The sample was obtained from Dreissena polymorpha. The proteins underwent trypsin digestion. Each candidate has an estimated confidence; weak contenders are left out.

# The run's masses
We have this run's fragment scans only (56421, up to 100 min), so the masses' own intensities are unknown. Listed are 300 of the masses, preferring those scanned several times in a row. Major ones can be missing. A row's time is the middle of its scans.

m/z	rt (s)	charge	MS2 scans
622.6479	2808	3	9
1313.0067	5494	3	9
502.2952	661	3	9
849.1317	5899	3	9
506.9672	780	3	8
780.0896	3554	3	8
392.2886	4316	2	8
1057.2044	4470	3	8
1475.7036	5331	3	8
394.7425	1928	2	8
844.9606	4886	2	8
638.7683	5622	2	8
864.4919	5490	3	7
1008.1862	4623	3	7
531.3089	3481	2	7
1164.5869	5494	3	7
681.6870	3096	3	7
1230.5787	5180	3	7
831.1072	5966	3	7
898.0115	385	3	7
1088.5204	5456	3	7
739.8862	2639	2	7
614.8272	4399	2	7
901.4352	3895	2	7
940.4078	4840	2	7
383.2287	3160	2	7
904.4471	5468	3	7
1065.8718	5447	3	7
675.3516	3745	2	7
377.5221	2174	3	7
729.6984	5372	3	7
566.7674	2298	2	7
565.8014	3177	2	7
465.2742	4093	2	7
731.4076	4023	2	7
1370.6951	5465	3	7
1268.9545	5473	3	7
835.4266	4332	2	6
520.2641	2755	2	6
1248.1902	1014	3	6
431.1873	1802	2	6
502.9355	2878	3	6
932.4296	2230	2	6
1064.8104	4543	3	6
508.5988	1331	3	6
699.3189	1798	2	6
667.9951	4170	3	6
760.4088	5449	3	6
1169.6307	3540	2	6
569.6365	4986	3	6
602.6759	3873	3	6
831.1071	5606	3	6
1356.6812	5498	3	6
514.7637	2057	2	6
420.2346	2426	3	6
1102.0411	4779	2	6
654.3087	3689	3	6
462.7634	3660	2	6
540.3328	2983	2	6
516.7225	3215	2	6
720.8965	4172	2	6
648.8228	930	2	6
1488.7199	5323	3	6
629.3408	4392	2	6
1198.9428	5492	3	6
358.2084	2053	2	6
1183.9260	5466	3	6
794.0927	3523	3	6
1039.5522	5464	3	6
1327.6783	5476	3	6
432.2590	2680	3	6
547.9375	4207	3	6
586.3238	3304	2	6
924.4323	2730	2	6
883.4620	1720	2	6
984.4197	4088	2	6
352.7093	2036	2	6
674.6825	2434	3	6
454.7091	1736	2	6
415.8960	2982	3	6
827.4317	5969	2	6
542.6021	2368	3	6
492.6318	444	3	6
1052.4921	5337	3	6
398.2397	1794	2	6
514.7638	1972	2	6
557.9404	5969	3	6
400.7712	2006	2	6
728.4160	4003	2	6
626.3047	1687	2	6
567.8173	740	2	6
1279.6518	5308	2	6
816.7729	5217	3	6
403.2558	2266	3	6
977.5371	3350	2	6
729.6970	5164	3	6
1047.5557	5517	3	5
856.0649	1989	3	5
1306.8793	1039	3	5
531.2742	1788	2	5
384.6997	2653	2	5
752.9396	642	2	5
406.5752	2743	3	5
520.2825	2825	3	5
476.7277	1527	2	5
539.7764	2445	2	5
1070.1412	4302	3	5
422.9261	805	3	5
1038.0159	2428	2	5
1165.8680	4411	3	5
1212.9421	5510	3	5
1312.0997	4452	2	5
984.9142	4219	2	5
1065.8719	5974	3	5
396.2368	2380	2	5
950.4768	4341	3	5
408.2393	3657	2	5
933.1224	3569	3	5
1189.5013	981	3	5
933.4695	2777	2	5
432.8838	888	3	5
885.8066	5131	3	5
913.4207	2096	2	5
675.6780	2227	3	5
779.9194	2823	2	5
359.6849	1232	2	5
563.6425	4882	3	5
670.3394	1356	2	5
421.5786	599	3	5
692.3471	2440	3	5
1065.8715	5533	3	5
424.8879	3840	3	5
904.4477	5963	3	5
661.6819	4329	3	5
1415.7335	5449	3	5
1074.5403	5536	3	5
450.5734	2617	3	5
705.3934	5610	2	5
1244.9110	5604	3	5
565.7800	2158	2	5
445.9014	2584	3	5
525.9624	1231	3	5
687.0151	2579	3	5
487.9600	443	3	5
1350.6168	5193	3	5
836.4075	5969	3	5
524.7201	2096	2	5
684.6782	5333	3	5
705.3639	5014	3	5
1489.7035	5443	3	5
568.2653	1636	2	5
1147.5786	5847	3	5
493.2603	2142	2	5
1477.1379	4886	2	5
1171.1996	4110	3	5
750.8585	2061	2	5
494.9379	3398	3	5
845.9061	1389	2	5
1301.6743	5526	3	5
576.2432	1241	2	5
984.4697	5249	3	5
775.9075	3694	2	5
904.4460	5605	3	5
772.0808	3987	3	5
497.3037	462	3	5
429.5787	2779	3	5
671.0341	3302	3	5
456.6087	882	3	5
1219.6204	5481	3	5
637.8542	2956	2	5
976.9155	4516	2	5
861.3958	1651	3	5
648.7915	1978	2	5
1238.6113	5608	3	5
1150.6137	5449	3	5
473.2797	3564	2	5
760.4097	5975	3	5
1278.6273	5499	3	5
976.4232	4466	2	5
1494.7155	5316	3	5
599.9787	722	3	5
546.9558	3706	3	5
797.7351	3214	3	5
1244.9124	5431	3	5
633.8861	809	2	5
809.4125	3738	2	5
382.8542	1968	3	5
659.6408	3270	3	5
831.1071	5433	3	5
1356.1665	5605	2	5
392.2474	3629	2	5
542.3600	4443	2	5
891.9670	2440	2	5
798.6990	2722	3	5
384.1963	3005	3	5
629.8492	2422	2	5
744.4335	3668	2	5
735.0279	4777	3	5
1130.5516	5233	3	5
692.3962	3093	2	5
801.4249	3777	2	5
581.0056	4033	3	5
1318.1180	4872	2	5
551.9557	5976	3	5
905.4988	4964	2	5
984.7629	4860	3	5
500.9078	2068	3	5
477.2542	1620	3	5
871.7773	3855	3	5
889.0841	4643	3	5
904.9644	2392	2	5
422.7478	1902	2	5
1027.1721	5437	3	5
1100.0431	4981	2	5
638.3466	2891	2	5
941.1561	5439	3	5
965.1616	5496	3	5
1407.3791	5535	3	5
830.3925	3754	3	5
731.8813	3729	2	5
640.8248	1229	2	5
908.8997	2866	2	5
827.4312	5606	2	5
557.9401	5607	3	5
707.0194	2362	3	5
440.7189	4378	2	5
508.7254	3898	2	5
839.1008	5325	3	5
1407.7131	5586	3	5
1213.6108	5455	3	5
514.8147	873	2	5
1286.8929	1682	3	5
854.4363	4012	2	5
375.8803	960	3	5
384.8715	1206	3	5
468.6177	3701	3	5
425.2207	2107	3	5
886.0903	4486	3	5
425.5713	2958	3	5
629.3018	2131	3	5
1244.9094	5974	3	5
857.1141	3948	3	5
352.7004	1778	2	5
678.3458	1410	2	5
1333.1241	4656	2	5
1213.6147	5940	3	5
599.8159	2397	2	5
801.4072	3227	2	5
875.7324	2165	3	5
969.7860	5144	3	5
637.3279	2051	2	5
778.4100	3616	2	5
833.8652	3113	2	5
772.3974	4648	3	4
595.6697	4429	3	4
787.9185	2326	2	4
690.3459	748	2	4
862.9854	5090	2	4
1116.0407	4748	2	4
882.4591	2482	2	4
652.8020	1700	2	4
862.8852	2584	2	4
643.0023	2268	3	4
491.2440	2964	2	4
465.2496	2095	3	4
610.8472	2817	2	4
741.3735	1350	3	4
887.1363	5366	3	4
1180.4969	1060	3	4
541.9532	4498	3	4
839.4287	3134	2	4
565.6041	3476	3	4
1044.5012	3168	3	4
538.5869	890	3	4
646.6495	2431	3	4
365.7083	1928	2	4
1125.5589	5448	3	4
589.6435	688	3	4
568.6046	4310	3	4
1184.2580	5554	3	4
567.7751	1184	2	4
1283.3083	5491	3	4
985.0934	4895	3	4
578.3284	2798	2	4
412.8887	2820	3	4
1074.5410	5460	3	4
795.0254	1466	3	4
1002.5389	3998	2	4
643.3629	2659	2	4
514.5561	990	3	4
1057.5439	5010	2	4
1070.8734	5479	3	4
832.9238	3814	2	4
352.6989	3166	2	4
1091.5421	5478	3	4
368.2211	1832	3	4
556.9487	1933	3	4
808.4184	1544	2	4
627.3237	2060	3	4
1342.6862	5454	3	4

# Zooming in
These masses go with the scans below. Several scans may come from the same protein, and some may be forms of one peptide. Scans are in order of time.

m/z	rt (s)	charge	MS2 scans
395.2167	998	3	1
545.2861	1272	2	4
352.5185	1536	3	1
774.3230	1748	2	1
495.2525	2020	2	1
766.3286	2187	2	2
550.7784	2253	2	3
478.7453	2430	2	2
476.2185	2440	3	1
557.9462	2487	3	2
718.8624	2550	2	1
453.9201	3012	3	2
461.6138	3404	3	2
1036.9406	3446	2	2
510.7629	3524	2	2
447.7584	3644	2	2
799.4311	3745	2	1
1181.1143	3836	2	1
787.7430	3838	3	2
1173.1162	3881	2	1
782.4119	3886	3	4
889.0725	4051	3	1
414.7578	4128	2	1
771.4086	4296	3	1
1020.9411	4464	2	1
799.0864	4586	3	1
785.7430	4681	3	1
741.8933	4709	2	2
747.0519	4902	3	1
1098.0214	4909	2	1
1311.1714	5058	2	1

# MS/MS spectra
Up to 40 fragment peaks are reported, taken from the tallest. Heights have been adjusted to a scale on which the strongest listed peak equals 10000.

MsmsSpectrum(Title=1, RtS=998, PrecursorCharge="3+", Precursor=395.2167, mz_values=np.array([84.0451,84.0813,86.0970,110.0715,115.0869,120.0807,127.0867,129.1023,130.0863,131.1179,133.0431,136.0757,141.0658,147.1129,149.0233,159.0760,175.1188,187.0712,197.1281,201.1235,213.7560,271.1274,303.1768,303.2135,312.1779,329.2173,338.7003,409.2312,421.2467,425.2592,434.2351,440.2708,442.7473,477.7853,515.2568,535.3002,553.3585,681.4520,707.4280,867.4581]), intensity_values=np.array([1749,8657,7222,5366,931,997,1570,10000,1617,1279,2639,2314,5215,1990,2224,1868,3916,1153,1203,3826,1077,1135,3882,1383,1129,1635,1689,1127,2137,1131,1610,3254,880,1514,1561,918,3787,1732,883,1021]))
Rank 1: unassigned

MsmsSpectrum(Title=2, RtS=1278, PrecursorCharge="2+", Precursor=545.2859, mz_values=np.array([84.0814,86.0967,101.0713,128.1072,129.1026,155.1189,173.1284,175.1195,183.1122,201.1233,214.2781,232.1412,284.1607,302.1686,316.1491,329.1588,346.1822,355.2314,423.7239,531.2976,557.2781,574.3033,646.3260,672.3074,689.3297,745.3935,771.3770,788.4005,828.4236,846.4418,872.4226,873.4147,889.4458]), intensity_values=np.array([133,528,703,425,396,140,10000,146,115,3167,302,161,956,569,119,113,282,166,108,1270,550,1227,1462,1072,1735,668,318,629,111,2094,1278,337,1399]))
Rank 1: unidentified

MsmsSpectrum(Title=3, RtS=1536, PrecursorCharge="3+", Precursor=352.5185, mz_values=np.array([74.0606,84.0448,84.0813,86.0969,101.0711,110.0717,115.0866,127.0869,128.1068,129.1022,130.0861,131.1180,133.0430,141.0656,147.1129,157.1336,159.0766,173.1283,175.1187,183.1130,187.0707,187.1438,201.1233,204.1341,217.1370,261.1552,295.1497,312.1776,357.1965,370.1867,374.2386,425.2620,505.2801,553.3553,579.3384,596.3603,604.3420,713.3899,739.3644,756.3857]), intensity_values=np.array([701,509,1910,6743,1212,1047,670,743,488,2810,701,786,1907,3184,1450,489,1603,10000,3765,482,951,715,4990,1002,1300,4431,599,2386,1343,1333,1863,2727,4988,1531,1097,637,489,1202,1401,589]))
Rank 1: ADLC[+57.0215]K[+43.0058]IHR (confidence 60%); [+43.0058]-ADLC[+57.0215]KIHR (confidence 10%); none of these (confidence 30%)
Localization is not certain.
From: Lipoxygenase domain-containing protein (DPMN_013206, A0A9D4S276), if the peptide is right
Interpreted peaks under the best match: imm L/I 86.10 | y1 175.12 | y3 425.26 | y2 312.18 | imm C(cam) 133.04 | a2 159.08 | y5-NH3 739.36 | y5-NH3^2 370.19 | y4-NH3 579.34 | imm H 110.07 | b2 187.07 | y4 596.36 | y2-NH3 295.15 | y5 756.39

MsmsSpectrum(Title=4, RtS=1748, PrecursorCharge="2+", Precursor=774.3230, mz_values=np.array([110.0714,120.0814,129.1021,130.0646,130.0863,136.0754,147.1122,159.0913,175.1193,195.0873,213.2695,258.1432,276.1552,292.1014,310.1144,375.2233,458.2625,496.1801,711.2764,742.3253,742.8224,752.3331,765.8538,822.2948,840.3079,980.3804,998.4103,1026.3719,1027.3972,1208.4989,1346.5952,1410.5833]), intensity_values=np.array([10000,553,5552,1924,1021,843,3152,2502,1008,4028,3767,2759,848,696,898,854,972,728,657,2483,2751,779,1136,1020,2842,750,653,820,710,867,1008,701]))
Rank 1: HGDGENTEWM[+15.9949]VEK (confidence 99%)
From: Lipoxygenase domain-containing protein (DPMN_013206, A0A9D4S276)
Interpreted peaks: imm H 110.07 | y1-H2O 129.10 | b2 195.09 | y1 147.11 | b8 840.31 | y2-H2O 258.14 | p-CH4SO^2+i 742.82 | imm W 159.09 | p-CH4SO^2 742.33 | y1-NH3 130.09 | b8-H2O 822.29 | y4-CH4SO 458.26 | b3 310.11 | b11-CH4SO 1208.50 | y3 375.22 | y2 276.16 | b5 496.18 | y12 1410.58 | b3-H2O 292.10 | b7 711.28

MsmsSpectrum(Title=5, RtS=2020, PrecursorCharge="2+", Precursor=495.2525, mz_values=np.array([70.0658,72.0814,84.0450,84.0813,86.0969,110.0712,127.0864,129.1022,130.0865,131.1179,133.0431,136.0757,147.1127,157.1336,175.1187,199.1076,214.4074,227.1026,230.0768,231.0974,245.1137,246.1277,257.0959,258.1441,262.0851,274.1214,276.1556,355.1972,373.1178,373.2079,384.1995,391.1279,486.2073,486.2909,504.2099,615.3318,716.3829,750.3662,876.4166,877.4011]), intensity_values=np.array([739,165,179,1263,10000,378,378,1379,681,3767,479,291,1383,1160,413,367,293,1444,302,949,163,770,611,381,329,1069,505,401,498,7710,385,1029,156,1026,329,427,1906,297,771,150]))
Rank 1: LC[+57.0215]TEIPEK (confidence 95%)
From: a variant or close relative of Lipoxygenase domain-containing protein (DPMN_013206, A0A9D4S276)
Interpreted peaks: imm L/I 86.10 | y3 373.21 | y6 716.38 | PE internal 227.10 | y1 147.11 | y1-H2O 129.10 | imm K-NH3 84.08 | b2 274.12 | C[+57.0215]TE internal 391.13 | y4 486.29 | TE internal 231.10 | y7 876.42 | a2 246.13 | imm P 70.07 | y1-NH3 130.09 | y2 276.16 | C[+57.0215]TE-H2O internal 373.12 | imm C(cam) 133.04 | y5 615.33 | y3-H2O 355.20 | y2-H2O 258.14 | PE-CO internal 199.11 | C[+57.0215]T internal 262.09 | b4 504.21 | imm E-H2O 84.05 | b4-H2O 486.21

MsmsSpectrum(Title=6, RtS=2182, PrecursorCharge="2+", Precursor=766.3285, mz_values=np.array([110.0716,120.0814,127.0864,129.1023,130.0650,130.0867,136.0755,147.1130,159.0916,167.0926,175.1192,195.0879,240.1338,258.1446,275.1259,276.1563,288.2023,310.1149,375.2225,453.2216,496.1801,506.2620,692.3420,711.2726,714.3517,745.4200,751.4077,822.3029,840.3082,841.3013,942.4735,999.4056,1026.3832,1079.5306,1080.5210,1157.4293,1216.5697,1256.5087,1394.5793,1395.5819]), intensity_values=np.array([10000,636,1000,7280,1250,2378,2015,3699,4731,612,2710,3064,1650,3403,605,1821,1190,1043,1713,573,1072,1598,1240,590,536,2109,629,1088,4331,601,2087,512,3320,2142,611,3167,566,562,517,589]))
Relative to scan 4, the neutral mass is about 15.99 Da lighter. Shared peaks include that scan's b2, b3, b5, b7, b8, y1, y2 and y3. Moved by the same mass: scan 4's y12 to 1394.58.
Rank 1: HGDGENTEWMVEK (confidence 99%)
From: Lipoxygenase domain-containing protein (DPMN_013206, A0A9D4S276)
Interpreted peaks: imm H 110.07 | y1-H2O 129.10 | imm W 159.09 | b8 840.31 | y1 147.11 | y2-H2O 258.14 | b9 1026.38 | b10 1157.43 | b2 195.09 | y1-NH3 130.09 | y2 276.16 | y3 375.22 | y4 506.26 | y5 692.34 | b8-H2O 822.30 | b5 496.18 | b3 310.11 | a2 167.09 | b7 711.27 | y12+i 1395.58 | b11 1256.51 | y12 1394.58

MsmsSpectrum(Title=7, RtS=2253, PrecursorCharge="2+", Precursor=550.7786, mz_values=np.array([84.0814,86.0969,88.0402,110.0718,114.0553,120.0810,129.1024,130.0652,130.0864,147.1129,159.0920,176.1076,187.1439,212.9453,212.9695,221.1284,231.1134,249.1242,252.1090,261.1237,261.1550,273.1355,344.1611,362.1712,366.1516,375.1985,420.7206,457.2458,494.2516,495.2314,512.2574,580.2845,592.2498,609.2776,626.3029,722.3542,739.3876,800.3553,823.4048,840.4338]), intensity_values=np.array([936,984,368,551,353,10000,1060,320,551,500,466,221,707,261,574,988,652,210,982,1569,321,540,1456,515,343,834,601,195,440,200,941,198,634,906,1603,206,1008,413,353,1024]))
Rank 1: [+42.0106]-AFTINHNNK (confidence 99%)
From: Lipoxygenase domain-containing protein (DPMN_013206, A0A9D4S276)
Interpreted peaks: imm F 120.08 | y5 626.30 | b2 261.12 | b3-H2O 344.16 | y1-H2O 129.10 | y7 840.43 | y6 739.39 | FT-CO internal 221.13 | imm L/I 86.10 | NH internal 252.11 | y4 512.26 | imm K-NH3 84.08 | y5-NH3 609.28 | y3 375.20 | FT-H2O internal 231.11 | y7^2 420.72 | imm H 110.07 | y1-NH3 130.09 | b3 362.17 | y1 147.11 | y8^2 494.25 | b1 114.06 | y7-NH3 823.40 | NHN internal 366.15 | y2 261.16 | FT internal 249.12 | y6-NH3 722.35 | y4-NH3 495.23 | b4-H2O 457.25

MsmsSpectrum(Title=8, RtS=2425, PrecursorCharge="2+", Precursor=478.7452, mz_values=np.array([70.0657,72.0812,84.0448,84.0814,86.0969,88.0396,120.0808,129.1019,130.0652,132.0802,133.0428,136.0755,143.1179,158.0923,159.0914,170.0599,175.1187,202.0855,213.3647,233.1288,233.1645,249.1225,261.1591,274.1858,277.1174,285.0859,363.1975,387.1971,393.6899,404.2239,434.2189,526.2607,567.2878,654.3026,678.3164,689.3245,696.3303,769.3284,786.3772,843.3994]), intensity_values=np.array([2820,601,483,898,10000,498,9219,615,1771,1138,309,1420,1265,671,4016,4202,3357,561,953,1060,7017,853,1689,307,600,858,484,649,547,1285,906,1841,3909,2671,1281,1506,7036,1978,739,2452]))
Rank 1: LFEYTQR (confidence 99%)
From: Lipoxygenase domain-containing protein (DPMN_013206, A0A9D4S276)
Interpreted peaks: imm L/I 86.10 | imm F 120.08 | y5 696.33 | a2 233.16 | y4 567.29 | y1 175.12 | y6 843.40 | b2 261.16 | imm Y 136.08 | y3 404.22 | y5-H2O 678.32 | FE-CO internal 249.12 | y1-NH3 158.09 | y3-NH3 387.20 | FE internal 277.12 | imm E-H2O 84.04

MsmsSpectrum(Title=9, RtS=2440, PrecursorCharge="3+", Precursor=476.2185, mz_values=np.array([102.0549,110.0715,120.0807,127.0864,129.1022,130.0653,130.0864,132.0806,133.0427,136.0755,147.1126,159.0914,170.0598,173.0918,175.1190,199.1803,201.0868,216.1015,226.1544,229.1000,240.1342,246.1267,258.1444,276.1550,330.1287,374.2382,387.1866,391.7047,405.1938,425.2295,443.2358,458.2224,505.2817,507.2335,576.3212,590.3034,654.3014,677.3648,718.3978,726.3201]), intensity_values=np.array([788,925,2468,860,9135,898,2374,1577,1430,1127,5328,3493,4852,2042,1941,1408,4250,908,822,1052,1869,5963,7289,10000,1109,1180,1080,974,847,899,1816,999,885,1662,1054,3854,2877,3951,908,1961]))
Rank 1: WEDDVKFGM[+15.9949]QR (confidence 85%); WDDDIKFGM[+15.9949]QR (confidence 5%)
Another sequence also explains some of the peaks.
From: Lipoxygenase domain-containing protein (DPMN_013206, A0A9D4S276)
Interpreted peaks under the best match: y5-CH4SO 590.30 | imm W 159.09 | y5 654.30 | imm F 120.08 | y1 175.12 | y4-CH4SO 443.24 | y4 507.23 | y6^2 391.70 | y6-CH4SO 718.40 | imm E 102.05

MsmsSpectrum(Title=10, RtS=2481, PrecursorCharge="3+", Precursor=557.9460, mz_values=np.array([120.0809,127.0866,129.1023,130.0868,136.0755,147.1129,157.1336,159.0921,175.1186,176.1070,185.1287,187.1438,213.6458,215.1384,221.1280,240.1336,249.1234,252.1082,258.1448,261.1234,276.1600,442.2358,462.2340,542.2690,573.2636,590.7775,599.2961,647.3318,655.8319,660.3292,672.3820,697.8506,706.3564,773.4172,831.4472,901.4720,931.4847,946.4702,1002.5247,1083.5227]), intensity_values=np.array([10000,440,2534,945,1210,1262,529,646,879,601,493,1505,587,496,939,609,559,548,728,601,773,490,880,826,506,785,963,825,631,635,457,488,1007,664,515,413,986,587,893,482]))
Relative to scan 7, the neutral mass is about 571.27 Da heavier. Shared peaks include that scan's b2 and y1. Moved by the same mass, divided by the ion's charge: scan 7's y3 to 946.47 (y7 here), y4 to 1083.52 (y8 here), y7^2 to 706.36 (y11^2 here).
Rank 1: [+42.0106]-AFTINHNNKQWEK (confidence 99%)
From: Lipoxygenase domain-containing protein (DPMN_013206, A0A9D4S276)
Interpreted peaks: imm F 120.08 | y1-H2O 129.10 | y1 147.11 | y11^2 706.36 | y9^2 599.30 | y1-NH3 130.09 | FT-CO internal 221.13 | y3 462.23 | y8^2 542.27 | y9-NH3^2 590.78 | y2-H2O 258.14 | imm W 159.09 | y10^2 655.83 | b2 261.12 | y7 946.47 | FT internal 249.12 | NH internal 252.11 | y4-NH3 573.26 | y11-NH3^2 697.85 | y8 1083.52
Probable second peptide in the scan: LTQLEIENR (2+), giving y1 175.12 | b2 215.14 | y5 660.33 | y6 773.42 | y7 901.47 | y8 1002.52

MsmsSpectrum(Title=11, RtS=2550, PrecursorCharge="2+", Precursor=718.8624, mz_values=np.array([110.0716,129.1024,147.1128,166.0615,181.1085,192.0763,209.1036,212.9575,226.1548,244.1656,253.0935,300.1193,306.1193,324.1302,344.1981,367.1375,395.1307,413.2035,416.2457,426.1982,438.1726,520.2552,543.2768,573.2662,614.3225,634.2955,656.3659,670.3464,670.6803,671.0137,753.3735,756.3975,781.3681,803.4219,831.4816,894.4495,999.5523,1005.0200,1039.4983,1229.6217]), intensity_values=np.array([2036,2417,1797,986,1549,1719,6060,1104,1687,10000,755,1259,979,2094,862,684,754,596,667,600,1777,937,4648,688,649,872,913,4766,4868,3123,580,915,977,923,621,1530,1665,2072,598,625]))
Rank 1: AHDNPVFLPSDPK (confidence 99%)
From: Lipoxygenase domain-containing protein (DPMN_013206, A0A9D4S276)
Interpreted peaks: y2 244.17 | b2 209.10 | y5 543.28 | y1-H2O 129.10 | b3 324.13 | imm H 110.07 | y1 147.11 | b4 438.17 | y2-H2O 226.15 | y9 999.55 | a2 181.11 | b8 894.45 | PSD internal 300.12 | b3-H2O 306.12 | b7 781.37 | y6 656.37 | b6 634.30 | PVF internal 344.20 | HD internal 253.09 | HDN internal 367.14 | DNPV internal 426.20 | LPSD internal 413.20 | a7 753.37

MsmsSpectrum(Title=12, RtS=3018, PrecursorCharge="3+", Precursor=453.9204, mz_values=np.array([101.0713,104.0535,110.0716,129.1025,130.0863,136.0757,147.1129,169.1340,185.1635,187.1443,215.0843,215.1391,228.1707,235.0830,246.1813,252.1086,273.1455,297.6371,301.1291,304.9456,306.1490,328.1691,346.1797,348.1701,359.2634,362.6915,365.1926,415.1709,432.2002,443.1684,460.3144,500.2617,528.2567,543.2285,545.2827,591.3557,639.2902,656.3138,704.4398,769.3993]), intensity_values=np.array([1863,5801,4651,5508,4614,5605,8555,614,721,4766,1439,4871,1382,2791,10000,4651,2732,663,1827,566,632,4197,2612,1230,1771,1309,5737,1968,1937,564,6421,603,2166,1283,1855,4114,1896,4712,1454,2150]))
Rank 1: LNHYQVMTILK (confidence 98%)
From: a variant or close relative of Lipoxygenase domain-containing protein (DPMN_013206, A0A9D4S276)
Interpreted peaks: y1 147.11 | imm M 104.05 | b3 365.19 | imm Y 136.08 | y1-H2O 129.10 | TI internal 215.14 | y3^2 187.14 | b5 656.31 | imm H 110.07 | NH internal 252.11 | y1-NH3 130.09 | MTI-H2O internal 328.17 | MTI internal 346.18 | b4 528.26 | NHY internal 415.17 | b5-NH3 639.29 | imm Q 101.07 | HY internal 301.13 | y6 704.44 | NHYQ internal 543.23 | b3-NH3 348.17 | a4 500.26

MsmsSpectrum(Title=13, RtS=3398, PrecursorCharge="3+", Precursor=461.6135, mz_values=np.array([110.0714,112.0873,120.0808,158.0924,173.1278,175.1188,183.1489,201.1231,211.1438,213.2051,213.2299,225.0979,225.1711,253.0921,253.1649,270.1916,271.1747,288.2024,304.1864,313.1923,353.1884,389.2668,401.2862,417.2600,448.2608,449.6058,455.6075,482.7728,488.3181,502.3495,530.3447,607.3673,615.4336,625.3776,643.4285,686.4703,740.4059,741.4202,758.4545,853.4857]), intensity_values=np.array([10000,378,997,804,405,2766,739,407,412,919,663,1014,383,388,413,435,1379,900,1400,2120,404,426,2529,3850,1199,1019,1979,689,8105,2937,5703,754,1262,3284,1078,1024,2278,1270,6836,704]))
Rank 1: RLFIIDHSILR (confidence 99%)
From: Lipoxygenase domain-containing protein (DPMN_013206, A0A9D4S276)
Interpreted peaks: imm H 110.07 | y4 488.32 | b6 758.45 | b4 530.34 | b3 417.26 | y5 625.38 | a4 502.35 | y1 175.12 | y3 401.29 | y6 740.41 | y5^2 313.19 | p-H2O^3 455.61 | y5-H2O^2 304.19 | y2-NH3 271.17 | a5 615.43 | b7^2 448.26 | b5 643.43 | HS internal 225.10 | imm F 120.08 | y2 288.20 | y1-NH3 158.09 | y5-H2O 607.37 | y7 853.49 | b8-H2O^2 482.77 | b2 270.19 | a3 389.27 | b2-NH3 253.16 | SI internal 201.12 | SI-CO internal 173.13 | DH internal 253.09 | imm R-NH3 112.09

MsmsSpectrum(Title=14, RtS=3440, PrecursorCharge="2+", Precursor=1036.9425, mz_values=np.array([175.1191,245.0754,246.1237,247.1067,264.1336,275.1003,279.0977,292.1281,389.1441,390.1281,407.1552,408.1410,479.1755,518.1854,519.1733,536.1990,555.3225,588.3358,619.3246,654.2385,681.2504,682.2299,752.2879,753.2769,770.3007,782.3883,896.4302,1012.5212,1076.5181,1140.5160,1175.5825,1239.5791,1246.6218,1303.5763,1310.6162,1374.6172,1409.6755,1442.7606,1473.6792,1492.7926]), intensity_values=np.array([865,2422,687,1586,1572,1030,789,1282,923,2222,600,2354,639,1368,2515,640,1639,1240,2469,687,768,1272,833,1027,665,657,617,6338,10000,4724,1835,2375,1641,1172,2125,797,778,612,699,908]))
Rank 1: QYDEYAYPM[+15.9949]NYPSM[+15.9949]LR (confidence 99%)
From: Lipoxygenase domain-containing protein (DPMN_013206, A0A9D4S276)
Interpreted peaks: y9-CH4SO 1076.52 | y9 1140.52 | b4-NH3 519.17 | y5 619.32 | DE internal 245.08 | y10-CH4SO 1239.58 | YDE internal 408.14 | b3-NH3 390.13 | y11-CH4SO 1310.62 | y5-CH4SO 555.32 | a2 264.13 | b4-H2O 518.19 | b2 292.13 | b5-NH3 682.23 | y10 1303.58 | b2-NH3 275.10 | b6-NH3 753.28 | b3-H2O 389.14 | y1 175.12 | b6-H2O 752.29 | y11 1374.62 | YD internal 279.10 | b5-H2O 681.25 | y12-CH4SO 1473.68 | b6 770.30 | y6 782.39 | b4 536.20 | DEYA internal 479.18 | y7 896.43 | b3 407.16

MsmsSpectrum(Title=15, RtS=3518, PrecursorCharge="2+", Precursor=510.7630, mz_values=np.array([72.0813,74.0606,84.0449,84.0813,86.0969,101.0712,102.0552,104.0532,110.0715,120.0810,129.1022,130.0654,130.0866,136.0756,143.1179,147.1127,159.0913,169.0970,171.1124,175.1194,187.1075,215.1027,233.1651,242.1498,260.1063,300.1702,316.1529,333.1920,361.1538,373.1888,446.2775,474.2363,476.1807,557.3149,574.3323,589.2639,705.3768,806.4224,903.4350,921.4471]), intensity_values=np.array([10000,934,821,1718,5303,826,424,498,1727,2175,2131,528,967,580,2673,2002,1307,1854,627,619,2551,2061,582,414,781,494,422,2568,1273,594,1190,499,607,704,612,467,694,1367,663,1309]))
Rank 1: VDTMQLWK (confidence 99%)
From: Lipoxygenase domain-containing protein (DPMN_013206, A0A9D4S276)
Interpreted peaks: imm V 72.08 | imm L/I 86.10 | y2 333.19 | a2 187.11 | y1-H2O 129.10 | b2 215.10 | y1 147.11 | imm K-NH3 84.08 | y6 806.42 | y7 921.45 | imm W 159.09 | TMQ internal 361.15 | y3 446.28 | y1-NH3 130.09 | imm T 74.06 | imm Q 101.07 | imm Q-NH3 84.04 | MQ internal 260.11 | y4-NH3 557.31 | y5 705.38 | y7-H2O 903.44 | y4 574.33 | DTMQ internal 476.18 | MQL internal 373.19 | TMQL internal 474.24 | imm M 104.05 | LW internal 300.17 | b3 316.15 | QL internal 242.15

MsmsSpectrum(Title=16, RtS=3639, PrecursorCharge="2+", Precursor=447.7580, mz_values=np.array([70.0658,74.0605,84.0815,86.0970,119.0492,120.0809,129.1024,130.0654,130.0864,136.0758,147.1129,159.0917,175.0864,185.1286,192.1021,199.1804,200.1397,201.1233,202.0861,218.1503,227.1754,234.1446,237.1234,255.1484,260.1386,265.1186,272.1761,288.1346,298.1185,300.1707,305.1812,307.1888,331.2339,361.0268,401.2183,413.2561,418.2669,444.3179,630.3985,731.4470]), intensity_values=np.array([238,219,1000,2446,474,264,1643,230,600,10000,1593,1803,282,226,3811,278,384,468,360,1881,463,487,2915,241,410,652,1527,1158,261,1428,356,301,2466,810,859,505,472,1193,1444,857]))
Rank 1: YTWILAK (confidence 95%)
From: Lipoxygenase domain-containing protein (DPMN_013206, A0A9D4S276)
Interpreted peaks: imm Y 136.08 | a2 237.12 | y3 331.23 | imm L/I 86.10 | y2 218.15 | imm W 159.09 | y1-H2O 129.10 | y1 147.11 | WI-CO internal 272.18 | y5 630.40 | WI internal 300.17 | y4 444.32 | TW internal 288.13 | imm K-NH3 84.08 | TWI internal 401.22 | y6 731.45 | b2 265.12 | y1-NH3 130.09 | WIL internal 413.26 | y2-NH3 201.12 | IL internal 227.18 | TW-CO internal 260.14 | y2-H2O 200.14 | y5-NH3^2 307.19 | IL-CO internal 199.18 | LA internal 185.13 | imm T 74.06

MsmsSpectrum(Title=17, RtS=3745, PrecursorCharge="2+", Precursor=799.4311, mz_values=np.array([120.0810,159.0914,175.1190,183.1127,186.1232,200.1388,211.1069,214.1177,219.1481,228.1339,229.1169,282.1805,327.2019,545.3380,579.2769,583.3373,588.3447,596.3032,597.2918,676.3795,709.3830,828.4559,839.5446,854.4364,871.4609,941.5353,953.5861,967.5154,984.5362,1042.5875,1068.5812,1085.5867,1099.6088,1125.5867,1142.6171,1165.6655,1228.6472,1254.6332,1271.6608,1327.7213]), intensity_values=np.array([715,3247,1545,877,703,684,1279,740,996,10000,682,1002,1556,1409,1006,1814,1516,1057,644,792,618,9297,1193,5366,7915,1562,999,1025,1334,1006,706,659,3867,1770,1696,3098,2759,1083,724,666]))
Rank 1: LNVEGTLPADLK[+43.0058]ER (confidence 85%); none of these (confidence 15%)
From: Lipoxygenase domain-containing protein (DPMN_013206, A0A9D4S276)
Interpreted peaks: b2 228.13 | y7 871.46 | y7-NH3 854.44 | y10-NH3 1125.59 | y10 1142.62 | b3 327.20 | y1 175.12 | y4 588.34 | y8 984.54 | b2-NH3 211.11 | y11-NH3 1254.63 | b6-H2O 596.30 | y8-NH3 967.52 | LPA internal 282.18 | NV internal 214.12 | y11 1271.66 | y9-NH3 1068.58 | NV-CO internal 186.12 | a2 200.14 | VE internal 229.12 | y9 1085.59 | b6-NH3 597.29 | b7-H2O 709.38

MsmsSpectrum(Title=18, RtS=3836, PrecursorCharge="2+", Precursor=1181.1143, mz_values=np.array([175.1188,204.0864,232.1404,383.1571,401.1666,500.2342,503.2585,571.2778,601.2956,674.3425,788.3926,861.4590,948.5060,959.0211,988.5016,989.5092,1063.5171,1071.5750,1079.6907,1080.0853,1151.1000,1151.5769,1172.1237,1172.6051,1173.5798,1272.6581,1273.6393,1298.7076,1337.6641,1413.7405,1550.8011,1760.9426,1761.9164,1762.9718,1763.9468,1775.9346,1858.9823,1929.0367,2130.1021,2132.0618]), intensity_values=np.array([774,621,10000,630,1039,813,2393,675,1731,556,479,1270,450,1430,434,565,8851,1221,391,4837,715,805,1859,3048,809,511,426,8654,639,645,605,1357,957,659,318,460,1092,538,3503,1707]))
Rank 1: unassigned

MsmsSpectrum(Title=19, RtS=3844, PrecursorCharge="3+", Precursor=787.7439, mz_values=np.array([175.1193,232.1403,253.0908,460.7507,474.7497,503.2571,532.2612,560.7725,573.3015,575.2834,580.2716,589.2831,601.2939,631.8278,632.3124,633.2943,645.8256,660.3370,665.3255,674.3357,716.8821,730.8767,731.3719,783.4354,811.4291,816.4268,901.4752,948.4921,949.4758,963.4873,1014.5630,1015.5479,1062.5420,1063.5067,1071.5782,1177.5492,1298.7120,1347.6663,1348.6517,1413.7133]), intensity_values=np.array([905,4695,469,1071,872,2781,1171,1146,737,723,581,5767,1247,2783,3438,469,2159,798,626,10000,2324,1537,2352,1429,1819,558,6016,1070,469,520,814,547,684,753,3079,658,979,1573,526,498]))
Rank 1: no confident match

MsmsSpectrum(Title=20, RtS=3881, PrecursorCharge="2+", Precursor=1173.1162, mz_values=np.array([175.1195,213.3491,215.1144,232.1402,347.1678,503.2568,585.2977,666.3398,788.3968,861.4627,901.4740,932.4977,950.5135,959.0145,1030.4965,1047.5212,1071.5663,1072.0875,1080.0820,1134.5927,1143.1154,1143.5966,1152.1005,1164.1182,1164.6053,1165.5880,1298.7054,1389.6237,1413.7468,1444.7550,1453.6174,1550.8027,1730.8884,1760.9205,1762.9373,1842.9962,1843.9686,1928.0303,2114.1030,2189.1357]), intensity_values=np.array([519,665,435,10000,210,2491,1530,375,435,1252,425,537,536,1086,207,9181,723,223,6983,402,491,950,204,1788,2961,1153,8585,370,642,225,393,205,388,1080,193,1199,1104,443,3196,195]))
Rank 1: ADLERPIHDGGLGILGVEGVDGR (confidence 99%)
From: a variant or close relative of Lipoxygenase domain-containing protein (DPMN_013206, A0A9D4S276)
Interpreted peaks: y2 232.14 | b9 1047.52 | y14 1298.71 | y21^2 1080.08 | b21 2114.10 | p-NH3^2 1164.61 | y5 503.26 | p-H2O^2 1164.12 | b5 585.30 | b18 1843.00 | y19^2 959.01 | y18 1760.92 | y11 1071.57 | y15 1413.75 | b8 932.50 | b19^2 950.51 | y1 175.12 | y2-NH3 215.11 | y8 788.40 | y9 901.47 | b13^2 666.34 | b14 1444.76 | y3 347.17 | b9-NH3 1030.50 | y16 1550.80

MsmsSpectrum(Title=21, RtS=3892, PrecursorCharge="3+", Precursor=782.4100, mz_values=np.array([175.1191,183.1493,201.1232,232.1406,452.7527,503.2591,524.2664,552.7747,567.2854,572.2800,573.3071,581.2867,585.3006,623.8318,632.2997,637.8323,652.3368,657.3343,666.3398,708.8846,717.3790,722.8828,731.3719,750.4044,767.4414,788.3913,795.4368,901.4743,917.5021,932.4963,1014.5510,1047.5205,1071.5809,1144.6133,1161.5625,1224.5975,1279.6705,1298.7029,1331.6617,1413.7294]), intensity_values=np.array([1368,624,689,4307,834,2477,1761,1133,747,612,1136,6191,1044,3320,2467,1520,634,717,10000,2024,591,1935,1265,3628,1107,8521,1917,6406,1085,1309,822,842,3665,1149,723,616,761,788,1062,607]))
Same neutral mass as scan 20, at another charge and at about the same time. The peaks in common include scan 20's y1, y2, y5, y8, y9, y11, y14 and y15.
Rank 1: ADLERPIHDGGLGILGVEGVDGR (confidence 99%)
From: a variant or close relative of Lipoxygenase domain-containing protein (DPMN_013206, A0A9D4S276)
Interpreted peaks: b13^2 666.34 | y8 788.39 | y9 901.47 | b11^2 581.29 | y2 232.14 | y11 1071.58 | y5 503.26 | y6 632.30 | b14^2 722.88 | b7 795.44 | b9^2 524.27 | b12^2 637.83 | y1 175.12 | b8 932.50 | y7 731.37 | b10^2 552.77 | a7 767.44 | b13 1331.66 | b5 585.30 | b9 1047.52 | y10 1014.55 | y14 1298.70 | b5-H2O 567.29 | b11 1161.56 | b13-H2O^2 657.33 | b11-H2O^2 572.28 | y15 1413.73

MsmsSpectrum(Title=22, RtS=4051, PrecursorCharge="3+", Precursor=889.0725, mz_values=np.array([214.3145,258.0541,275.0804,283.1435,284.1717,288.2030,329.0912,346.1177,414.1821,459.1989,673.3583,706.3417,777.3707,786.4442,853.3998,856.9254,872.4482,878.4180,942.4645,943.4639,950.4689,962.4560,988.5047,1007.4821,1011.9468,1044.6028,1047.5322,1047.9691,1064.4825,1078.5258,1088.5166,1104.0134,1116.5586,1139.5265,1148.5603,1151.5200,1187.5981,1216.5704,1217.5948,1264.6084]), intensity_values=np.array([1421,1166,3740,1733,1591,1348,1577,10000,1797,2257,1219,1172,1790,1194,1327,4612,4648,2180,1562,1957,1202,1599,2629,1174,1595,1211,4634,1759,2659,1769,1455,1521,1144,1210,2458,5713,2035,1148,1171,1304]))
Rank 1: C[+57.0215]NAIIAWMDSNQLADKEEYEHK (confidence 90%)
From: Heat shock protein 70 (DPMN_076442, A0A9D3YMD1)
Interpreted peaks: b3 346.12 | b2 275.08 | b4 459.20 | y7 962.46 | y16^2 1011.95 | y2 284.17 | b3-NH3 329.09 | y18^2 1104.01 | b2-NH3 258.05

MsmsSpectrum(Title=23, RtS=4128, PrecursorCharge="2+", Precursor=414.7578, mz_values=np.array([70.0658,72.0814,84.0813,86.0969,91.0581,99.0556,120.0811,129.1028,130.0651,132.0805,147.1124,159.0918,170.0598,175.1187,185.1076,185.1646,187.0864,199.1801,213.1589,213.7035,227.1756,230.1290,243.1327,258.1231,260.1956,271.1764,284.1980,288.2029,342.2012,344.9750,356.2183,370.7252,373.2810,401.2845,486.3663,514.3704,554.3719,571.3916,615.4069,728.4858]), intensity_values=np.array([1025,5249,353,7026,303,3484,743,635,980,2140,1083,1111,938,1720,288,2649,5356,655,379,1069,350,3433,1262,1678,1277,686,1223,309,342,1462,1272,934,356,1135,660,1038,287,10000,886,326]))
Rank 1: AWGLLIR (confidence 99%)
From: carnitine O-palmitoyltransferase (DPMN_049597, A0A9D4CFV6)
Interpreted peaks: y5 571.39 | imm L/I 86.10 | a2 230.13 | y1 175.12 | b2 258.12 | GLL internal 284.20 | y3 401.28 | imm W 159.09 | y4 514.37 | y6-NH3^2 370.73 | y2-NH3 271.18 | LL-CO internal 199.18 | LL internal 227.18 | y2 288.20

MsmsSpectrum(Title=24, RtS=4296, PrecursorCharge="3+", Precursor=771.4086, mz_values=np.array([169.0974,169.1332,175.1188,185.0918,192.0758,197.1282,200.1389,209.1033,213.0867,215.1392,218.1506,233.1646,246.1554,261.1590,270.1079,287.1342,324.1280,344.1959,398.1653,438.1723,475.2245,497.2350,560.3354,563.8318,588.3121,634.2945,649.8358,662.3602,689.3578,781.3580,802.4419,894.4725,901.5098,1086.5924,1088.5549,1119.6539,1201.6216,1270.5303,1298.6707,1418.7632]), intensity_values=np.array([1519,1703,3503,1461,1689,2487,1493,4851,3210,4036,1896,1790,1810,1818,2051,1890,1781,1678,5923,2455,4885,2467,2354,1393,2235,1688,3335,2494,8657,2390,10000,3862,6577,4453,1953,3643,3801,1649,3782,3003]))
Relative to scan 11, this peptide measures about 875.49 Da heavier. Shared peaks include that scan's b2, b3, b4, b6 and b7. Moved by the same mass: scan 11's y2 to 1119.65 (y9 here), y5 to 1418.76 (y12 here).
Rank 1: AHDNPVFLPSDPKYTWILAK (confidence 90%)
From: Lipoxygenase domain-containing protein (DPMN_013206, A0A9D4S276)
Interpreted peaks: b2 209.10 | y9 1119.65 | y12 1418.76 | b4 438.17 | b7 781.36 | y9^2 560.34 | y2 218.15 | b3 324.13 | b6 634.29 | y2-H2O 200.14

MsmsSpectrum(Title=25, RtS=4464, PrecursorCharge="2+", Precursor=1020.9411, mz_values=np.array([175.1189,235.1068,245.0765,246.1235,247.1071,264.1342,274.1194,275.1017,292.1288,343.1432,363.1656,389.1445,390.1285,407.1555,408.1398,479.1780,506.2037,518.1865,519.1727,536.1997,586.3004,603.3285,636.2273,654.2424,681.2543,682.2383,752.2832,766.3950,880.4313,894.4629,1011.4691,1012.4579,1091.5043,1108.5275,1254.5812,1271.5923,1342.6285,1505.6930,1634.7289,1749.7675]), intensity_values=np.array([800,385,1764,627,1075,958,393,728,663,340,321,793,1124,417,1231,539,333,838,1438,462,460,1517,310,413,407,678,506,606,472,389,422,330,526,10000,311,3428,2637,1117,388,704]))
Relative to scan 14, the neutral mass is about 32.00 Da lighter. The peaks in common include that scan's b2, b3, b4 and y1. Shifted by that mass: scan 14's y9 to 1108.53, y10 to 1271.59, y11 to 1342.63.
Rank 1: QYDEYAYPMNYPSMLR (confidence 99%)
From: Lipoxygenase domain-containing protein (DPMN_013206, A0A9D4S276)
Interpreted peaks: y9 1108.53 | y10 1271.59 | y11 1342.63 | DE internal 245.08 | y5 603.33 | b4-NH3 519.17 | YDE internal 408.14 | b3-NH3 390.13 | y12 1505.69 | a2 264.13 | b4-H2O 518.19 | y1 175.12 | b3-H2O 389.14 | b2-NH3 275.10 | y14 1749.77 | b5-NH3 682.24 | b2 292.13 | y6 766.40 | DEYA internal 479.18 | y9-NH3 1091.50 | b6-H2O 752.28 | y7 880.43 | b4 536.20 | y5-NH3 586.30 | y8 1011.47 | b3 407.16 | b5-H2O 681.25 | b2-H2O 274.12 | y13 1634.73 | YA internal 235.11 | PMN internal 343.14 | YPMN internal 506.20

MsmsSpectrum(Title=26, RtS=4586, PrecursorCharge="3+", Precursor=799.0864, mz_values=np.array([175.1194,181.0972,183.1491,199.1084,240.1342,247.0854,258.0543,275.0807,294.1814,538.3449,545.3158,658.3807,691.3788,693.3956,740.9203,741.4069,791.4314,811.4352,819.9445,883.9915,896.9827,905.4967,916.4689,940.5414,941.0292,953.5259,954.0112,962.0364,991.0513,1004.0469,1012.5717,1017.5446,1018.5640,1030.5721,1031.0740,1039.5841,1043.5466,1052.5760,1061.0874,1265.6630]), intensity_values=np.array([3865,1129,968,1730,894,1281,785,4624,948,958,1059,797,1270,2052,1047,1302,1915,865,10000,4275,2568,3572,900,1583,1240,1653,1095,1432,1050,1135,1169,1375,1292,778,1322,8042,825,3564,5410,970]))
Rank 1: NC[+57.0215]PTIK[+43.0058]GTVVC[+57.0215]SPIALFYRR (confidence 40%); none of these (confidence 60%)
From: Lipoxygenase domain-containing protein (DPMN_013206, A0A9D4S276), if the peptide is right
Interpreted peaks: y14^2 819.94 | y18^2 1061.09 | b2 275.08 | y1 175.12 | y15^2 905.50 | y18-NH3^2 1052.58 | y15-NH3^2 896.98 | y13^2 791.43 | PT internal 199.11 | y16-NH3^2 953.53 | y16^2 962.04 | a2 247.09 | y11^2 691.38 | y17^2 1012.57 | y17-NH3^2 1004.05 | PT-H2O internal 181.10 | y12^2 740.92 | y10-NH3 1265.66 | y14-NH3^2 811.44 | b2-NH3 258.05

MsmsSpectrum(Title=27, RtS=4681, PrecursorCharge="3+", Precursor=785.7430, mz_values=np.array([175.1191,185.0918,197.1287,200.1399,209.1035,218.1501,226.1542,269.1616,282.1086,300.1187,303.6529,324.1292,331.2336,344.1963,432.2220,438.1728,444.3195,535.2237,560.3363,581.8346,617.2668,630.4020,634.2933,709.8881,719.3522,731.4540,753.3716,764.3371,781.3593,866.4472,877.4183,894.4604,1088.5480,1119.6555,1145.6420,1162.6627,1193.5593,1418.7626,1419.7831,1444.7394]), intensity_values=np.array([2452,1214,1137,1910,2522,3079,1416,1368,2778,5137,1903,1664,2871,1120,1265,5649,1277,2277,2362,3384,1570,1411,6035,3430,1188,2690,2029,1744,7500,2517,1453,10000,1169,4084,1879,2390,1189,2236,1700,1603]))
Compared with scan 24, this peptide measures about 43.00 Da heavier. Shared peaks include scan 24's b2, b3, b4, b6, b7 and y2. Moved by the same mass, divided by the ion's charge: that scan's y9 to 1162.66, y9^2 to 581.83.
Rank 1: AHDNPVFLPSDPK[+43.0058]YTWILAK (confidence 90%)
From: Lipoxygenase domain-containing protein (DPMN_013206, A0A9D4S276)
Interpreted peaks: b8 894.46 | b7 781.36 | b6 634.29 | b4 438.17 | PSD internal 300.12 | y9^2 581.83 | y2 218.15 | y3 331.23 | PSD-H2O internal 282.11 | y6 731.45 | b2 209.10 | a8 866.45 | y9 1162.66 | b5 535.22 | a7 753.37 | y2-H2O 200.14 | y9-NH3 1145.64 | b7-NH3 764.34 | b3 324.13 | y12-NH3 1444.74 | b6-NH3 617.27 | b8-NH3 877.42 | y5 630.40 | PK[+43.0058] internal 269.16 | y4 444.32 | PK[+43.0058]Y internal 432.22 | PS internal 185.09 | b11 1193.56 | PK[+43.0058]YTW internal 719.35 | PV internal 197.13 | PVF internal 344.20

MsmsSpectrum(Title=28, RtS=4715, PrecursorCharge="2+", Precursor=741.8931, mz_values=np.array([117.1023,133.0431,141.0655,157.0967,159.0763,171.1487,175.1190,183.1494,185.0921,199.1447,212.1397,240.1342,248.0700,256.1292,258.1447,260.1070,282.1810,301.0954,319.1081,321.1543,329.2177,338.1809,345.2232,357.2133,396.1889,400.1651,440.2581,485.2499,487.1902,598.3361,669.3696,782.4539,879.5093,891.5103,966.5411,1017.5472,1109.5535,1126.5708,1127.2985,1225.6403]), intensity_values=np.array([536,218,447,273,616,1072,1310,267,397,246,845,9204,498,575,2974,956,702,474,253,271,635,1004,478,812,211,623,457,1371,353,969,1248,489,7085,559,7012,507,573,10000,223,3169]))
Rank 1: GTVVC[+57.0215]SPIALFYR (confidence 99%)
From: Lipoxygenase domain-containing protein (DPMN_013206, A0A9D4S276)
Interpreted peaks: y9 1126.57 | b3-H2O 240.13 | y7 879.51 | y8 966.54 | y10 1225.64 | b3 258.14 | y3 485.25 | y1 175.12 | y5 669.37 | VV-CO internal 171.15 | y2 338.18 | y4 598.34 | VC[+57.0215] internal 260.11 | b4 357.21 | PIA internal 282.18 | a4 329.22 | b2 159.08 | y9-NH3 1109.55 | C[+57.0215]S internal 248.07 | y6 782.45 | y7^2 440.26 | b2-H2O 141.07 | SP internal 185.09 | SP-CO internal 157.10 | y2-NH3 321.15 | VV internal 199.14 | imm C(cam) 133.04

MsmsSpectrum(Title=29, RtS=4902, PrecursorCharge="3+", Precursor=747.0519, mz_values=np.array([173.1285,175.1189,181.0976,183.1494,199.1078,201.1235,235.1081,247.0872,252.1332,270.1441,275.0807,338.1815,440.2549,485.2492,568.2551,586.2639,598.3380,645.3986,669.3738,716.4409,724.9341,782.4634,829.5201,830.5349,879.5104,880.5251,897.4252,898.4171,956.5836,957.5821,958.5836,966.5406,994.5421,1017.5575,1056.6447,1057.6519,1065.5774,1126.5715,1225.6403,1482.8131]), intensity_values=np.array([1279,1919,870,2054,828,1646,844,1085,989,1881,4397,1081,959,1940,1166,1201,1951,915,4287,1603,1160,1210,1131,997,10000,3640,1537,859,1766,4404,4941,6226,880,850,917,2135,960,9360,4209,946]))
Compared with scan 28, the neutral mass is about 756.36 Da heavier. Shared peaks include that scan's y4, y5, y6, y7, y7^2, y8, y9 and y10.
Rank 1: NC[+57.0215]PTIK[+43.0058]GTVVC[+57.0215]SPIALFYR (confidence 90%)
From: Lipoxygenase domain-containing protein (DPMN_013206, A0A9D4S276)
Interpreted peaks: y7 879.51 | y9 1126.57 | y8 966.54 | b2 275.08 | y5 669.37 | y10 1225.64 | y4 598.34 | y3 485.25 | y1 175.12 | TV internal 201.12 | b8-H2O 897.43 | TV-CO internal 173.13 | y6 782.46 | b5 586.26 | b5-H2O 568.26 | a2 247.09 | y2 338.18 | y7^2 440.25 | PT-H2O internal 181.10 | b8-NH3 898.42 | PT internal 199.11

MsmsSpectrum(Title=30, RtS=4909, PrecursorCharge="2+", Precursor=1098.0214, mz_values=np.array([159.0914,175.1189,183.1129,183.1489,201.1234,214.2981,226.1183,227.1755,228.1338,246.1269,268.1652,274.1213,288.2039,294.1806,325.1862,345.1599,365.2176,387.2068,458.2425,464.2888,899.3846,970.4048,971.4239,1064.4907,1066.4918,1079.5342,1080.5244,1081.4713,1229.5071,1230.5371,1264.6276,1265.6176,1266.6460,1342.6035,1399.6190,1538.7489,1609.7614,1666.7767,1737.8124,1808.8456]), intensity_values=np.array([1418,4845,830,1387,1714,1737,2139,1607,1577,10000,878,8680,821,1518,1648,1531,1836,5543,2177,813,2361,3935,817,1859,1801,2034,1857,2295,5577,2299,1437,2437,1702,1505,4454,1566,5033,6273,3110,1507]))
Rank 1: C[+57.0215]ILAAGPLGIMQAC[+57.0215]C[+57.0215]DVAFK (confidence 90%)
From: Uncharacterized protein (DPMN_024711, A0A9D4LRV9)
Interpreted peaks: a2 246.13 | b2 274.12 | y15 1666.78 | y10 1229.51 | b3 387.21 | y14 1609.76 | y12 1399.62 | y8 970.40 | y16 1737.81 | y7 899.38 | b4 458.24 | AGP internal 226.12 | y3 365.22 | GPLG internal 325.19 | IL internal 227.18 | y2 294.18 | y17 1808.85 | y11 1342.60 | GPL internal 268.17 | y4 464.29

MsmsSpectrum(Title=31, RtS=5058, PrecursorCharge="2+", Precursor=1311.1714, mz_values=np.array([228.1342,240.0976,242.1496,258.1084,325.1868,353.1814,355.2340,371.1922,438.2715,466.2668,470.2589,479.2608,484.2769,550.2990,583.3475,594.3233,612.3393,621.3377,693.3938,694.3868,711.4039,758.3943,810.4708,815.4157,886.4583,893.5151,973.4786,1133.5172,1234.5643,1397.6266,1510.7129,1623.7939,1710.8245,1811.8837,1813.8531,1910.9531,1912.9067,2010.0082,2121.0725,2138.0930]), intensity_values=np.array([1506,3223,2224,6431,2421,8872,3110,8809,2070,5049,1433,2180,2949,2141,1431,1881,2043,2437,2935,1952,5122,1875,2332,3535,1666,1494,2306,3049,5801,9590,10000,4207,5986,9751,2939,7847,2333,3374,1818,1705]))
Rank 1: EQLIQVVTSIIYTC[+57.0215]SAGHAAANFK (confidence 99%)
From: Lipoxygenase domain-containing protein (DPMN_013206, A0A9D4S276)
Interpreted peaks: y14 1510.71 | y17 1811.88 | y13 1397.63 | b3-H2O 353.18 | b3 371.19 | y18 1910.95 | b2 258.11 | y16 1710.82 | y12 1234.56 | b6 711.40 | b4-H2O 466.27 | y15 1623.79 | y8 815.42 | y19 2010.01 | b2-H2O 240.10 | QLI internal 355.23 | y11 1133.52 | b4 484.28 | b6-H2O 693.39 | y6 621.34 | b7 810.47 | y10 973.48 | QL internal 242.15 | y4 479.26 | y5 550.30 | b5 612.34 | b5-H2O 594.32 | y7 758.39 | y9 886.46 | QV internal 228.13 | b8-H2O 893.52

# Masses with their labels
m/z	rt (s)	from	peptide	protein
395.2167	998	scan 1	not assigned	-
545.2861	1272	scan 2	not assigned	-
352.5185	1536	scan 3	ADLC[+57.0215]K[+43.0058]IHR (uncertain)	Lipoxygenase domain-containing protein (A0A9D4S276), if the peptide is right
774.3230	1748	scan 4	HGDGENTEWM[+15.9949]VEK	Lipoxygenase domain-containing protein (A0A9D4S276)
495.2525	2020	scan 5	LC[+57.0215]TEIPEK	a variant or close relative of Lipoxygenase domain-containing protein (A0A9D4S276)
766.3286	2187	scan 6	HGDGENTEWMVEK	Lipoxygenase domain-containing protein (A0A9D4S276)
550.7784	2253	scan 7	[+42.0106]-AFTINHNNK	Lipoxygenase domain-containing protein (A0A9D4S276)
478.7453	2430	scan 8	LFEYTQR	Lipoxygenase domain-containing protein (A0A9D4S276)
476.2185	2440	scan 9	WEDDVKFGM[+15.9949]QR	Lipoxygenase domain-containing protein (A0A9D4S276)
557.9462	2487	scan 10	[+42.0106]-AFTINHNNKQWEK	Lipoxygenase domain-containing protein (A0A9D4S276)
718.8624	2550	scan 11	AHDNPVFLPSDPK	Lipoxygenase domain-containing protein (A0A9D4S276)
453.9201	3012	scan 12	LNHYQVMTILK	a variant or close relative of Lipoxygenase domain-containing protein (A0A9D4S276)
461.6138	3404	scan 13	RLFIIDHSILR	Lipoxygenase domain-containing protein (A0A9D4S276)
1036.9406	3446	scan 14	QYDEYAYPM[+15.9949]NYPSM[+15.9949]LR	Lipoxygenase domain-containing protein (A0A9D4S276)
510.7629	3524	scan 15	VDTMQLWK	Lipoxygenase domain-containing protein (A0A9D4S276)
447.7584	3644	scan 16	YTWILAK	Lipoxygenase domain-containing protein (A0A9D4S276)
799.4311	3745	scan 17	LNVEGTLPADLK[+43.0058]ER	Lipoxygenase domain-containing protein (A0A9D4S276)
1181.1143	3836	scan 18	not assigned	-
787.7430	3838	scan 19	not assigned	-
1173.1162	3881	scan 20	ADLERPIHDGGLGILGVEGVDGR	a variant or close relative of Lipoxygenase domain-containing protein (A0A9D4S276)
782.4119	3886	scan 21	ADLERPIHDGGLGILGVEGVDGR	a variant or close relative of Lipoxygenase domain-containing protein (A0A9D4S276)
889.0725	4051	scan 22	C[+57.0215]NAIIAWMDSNQLADKEEYEHK	Heat shock protein 70 (A0A9D3YMD1)
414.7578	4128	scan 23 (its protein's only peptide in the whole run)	AWGLLIR	carnitine O-palmitoyltransferase (A0A9D4CFV6) (rests on one peptide)
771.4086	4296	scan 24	AHDNPVFLPSDPKYTWILAK	Lipoxygenase domain-containing protein (A0A9D4S276)
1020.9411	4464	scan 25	QYDEYAYPMNYPSMLR	Lipoxygenase domain-containing protein (A0A9D4S276)
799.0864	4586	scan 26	NC[+57.0215]PTIK[+43.0058]GTVVC[+57.0215]SPIALFYRR (only a guess)	Lipoxygenase domain-containing protein (A0A9D4S276), if the peptide is right
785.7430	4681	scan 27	AHDNPVFLPSDPK[+43.0058]YTWILAK	Lipoxygenase domain-containing protein (A0A9D4S276)
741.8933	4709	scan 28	GTVVC[+57.0215]SPIALFYR	Lipoxygenase domain-containing protein (A0A9D4S276)
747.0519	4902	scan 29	NC[+57.0215]PTIK[+43.0058]GTVVC[+57.0215]SPIALFYR	Lipoxygenase domain-containing protein (A0A9D4S276)
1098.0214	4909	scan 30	C[+57.0215]ILAAGPLGIMQAC[+57.0215]C[+57.0215]DVAFK	Uncharacterized protein (A0A9D4LRV9)
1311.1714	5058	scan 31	EQLIQVVTSIIYTC[+57.0215]SAGHAAANFK	Lipoxygenase domain-containing protein (A0A9D4S276)

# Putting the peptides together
- Scans 4, 5, 6, 7, 8, 9, 10, 11, 12, 13, 14, 15, 16, 17, 20, 21, 24, 25, 27, 28, 29 and 31: 18 peptides of Lipoxygenase domain-containing protein (DPMN_013206, A0A9D4S276) or of its close relatives. Scans 3 and 26 may belong here too.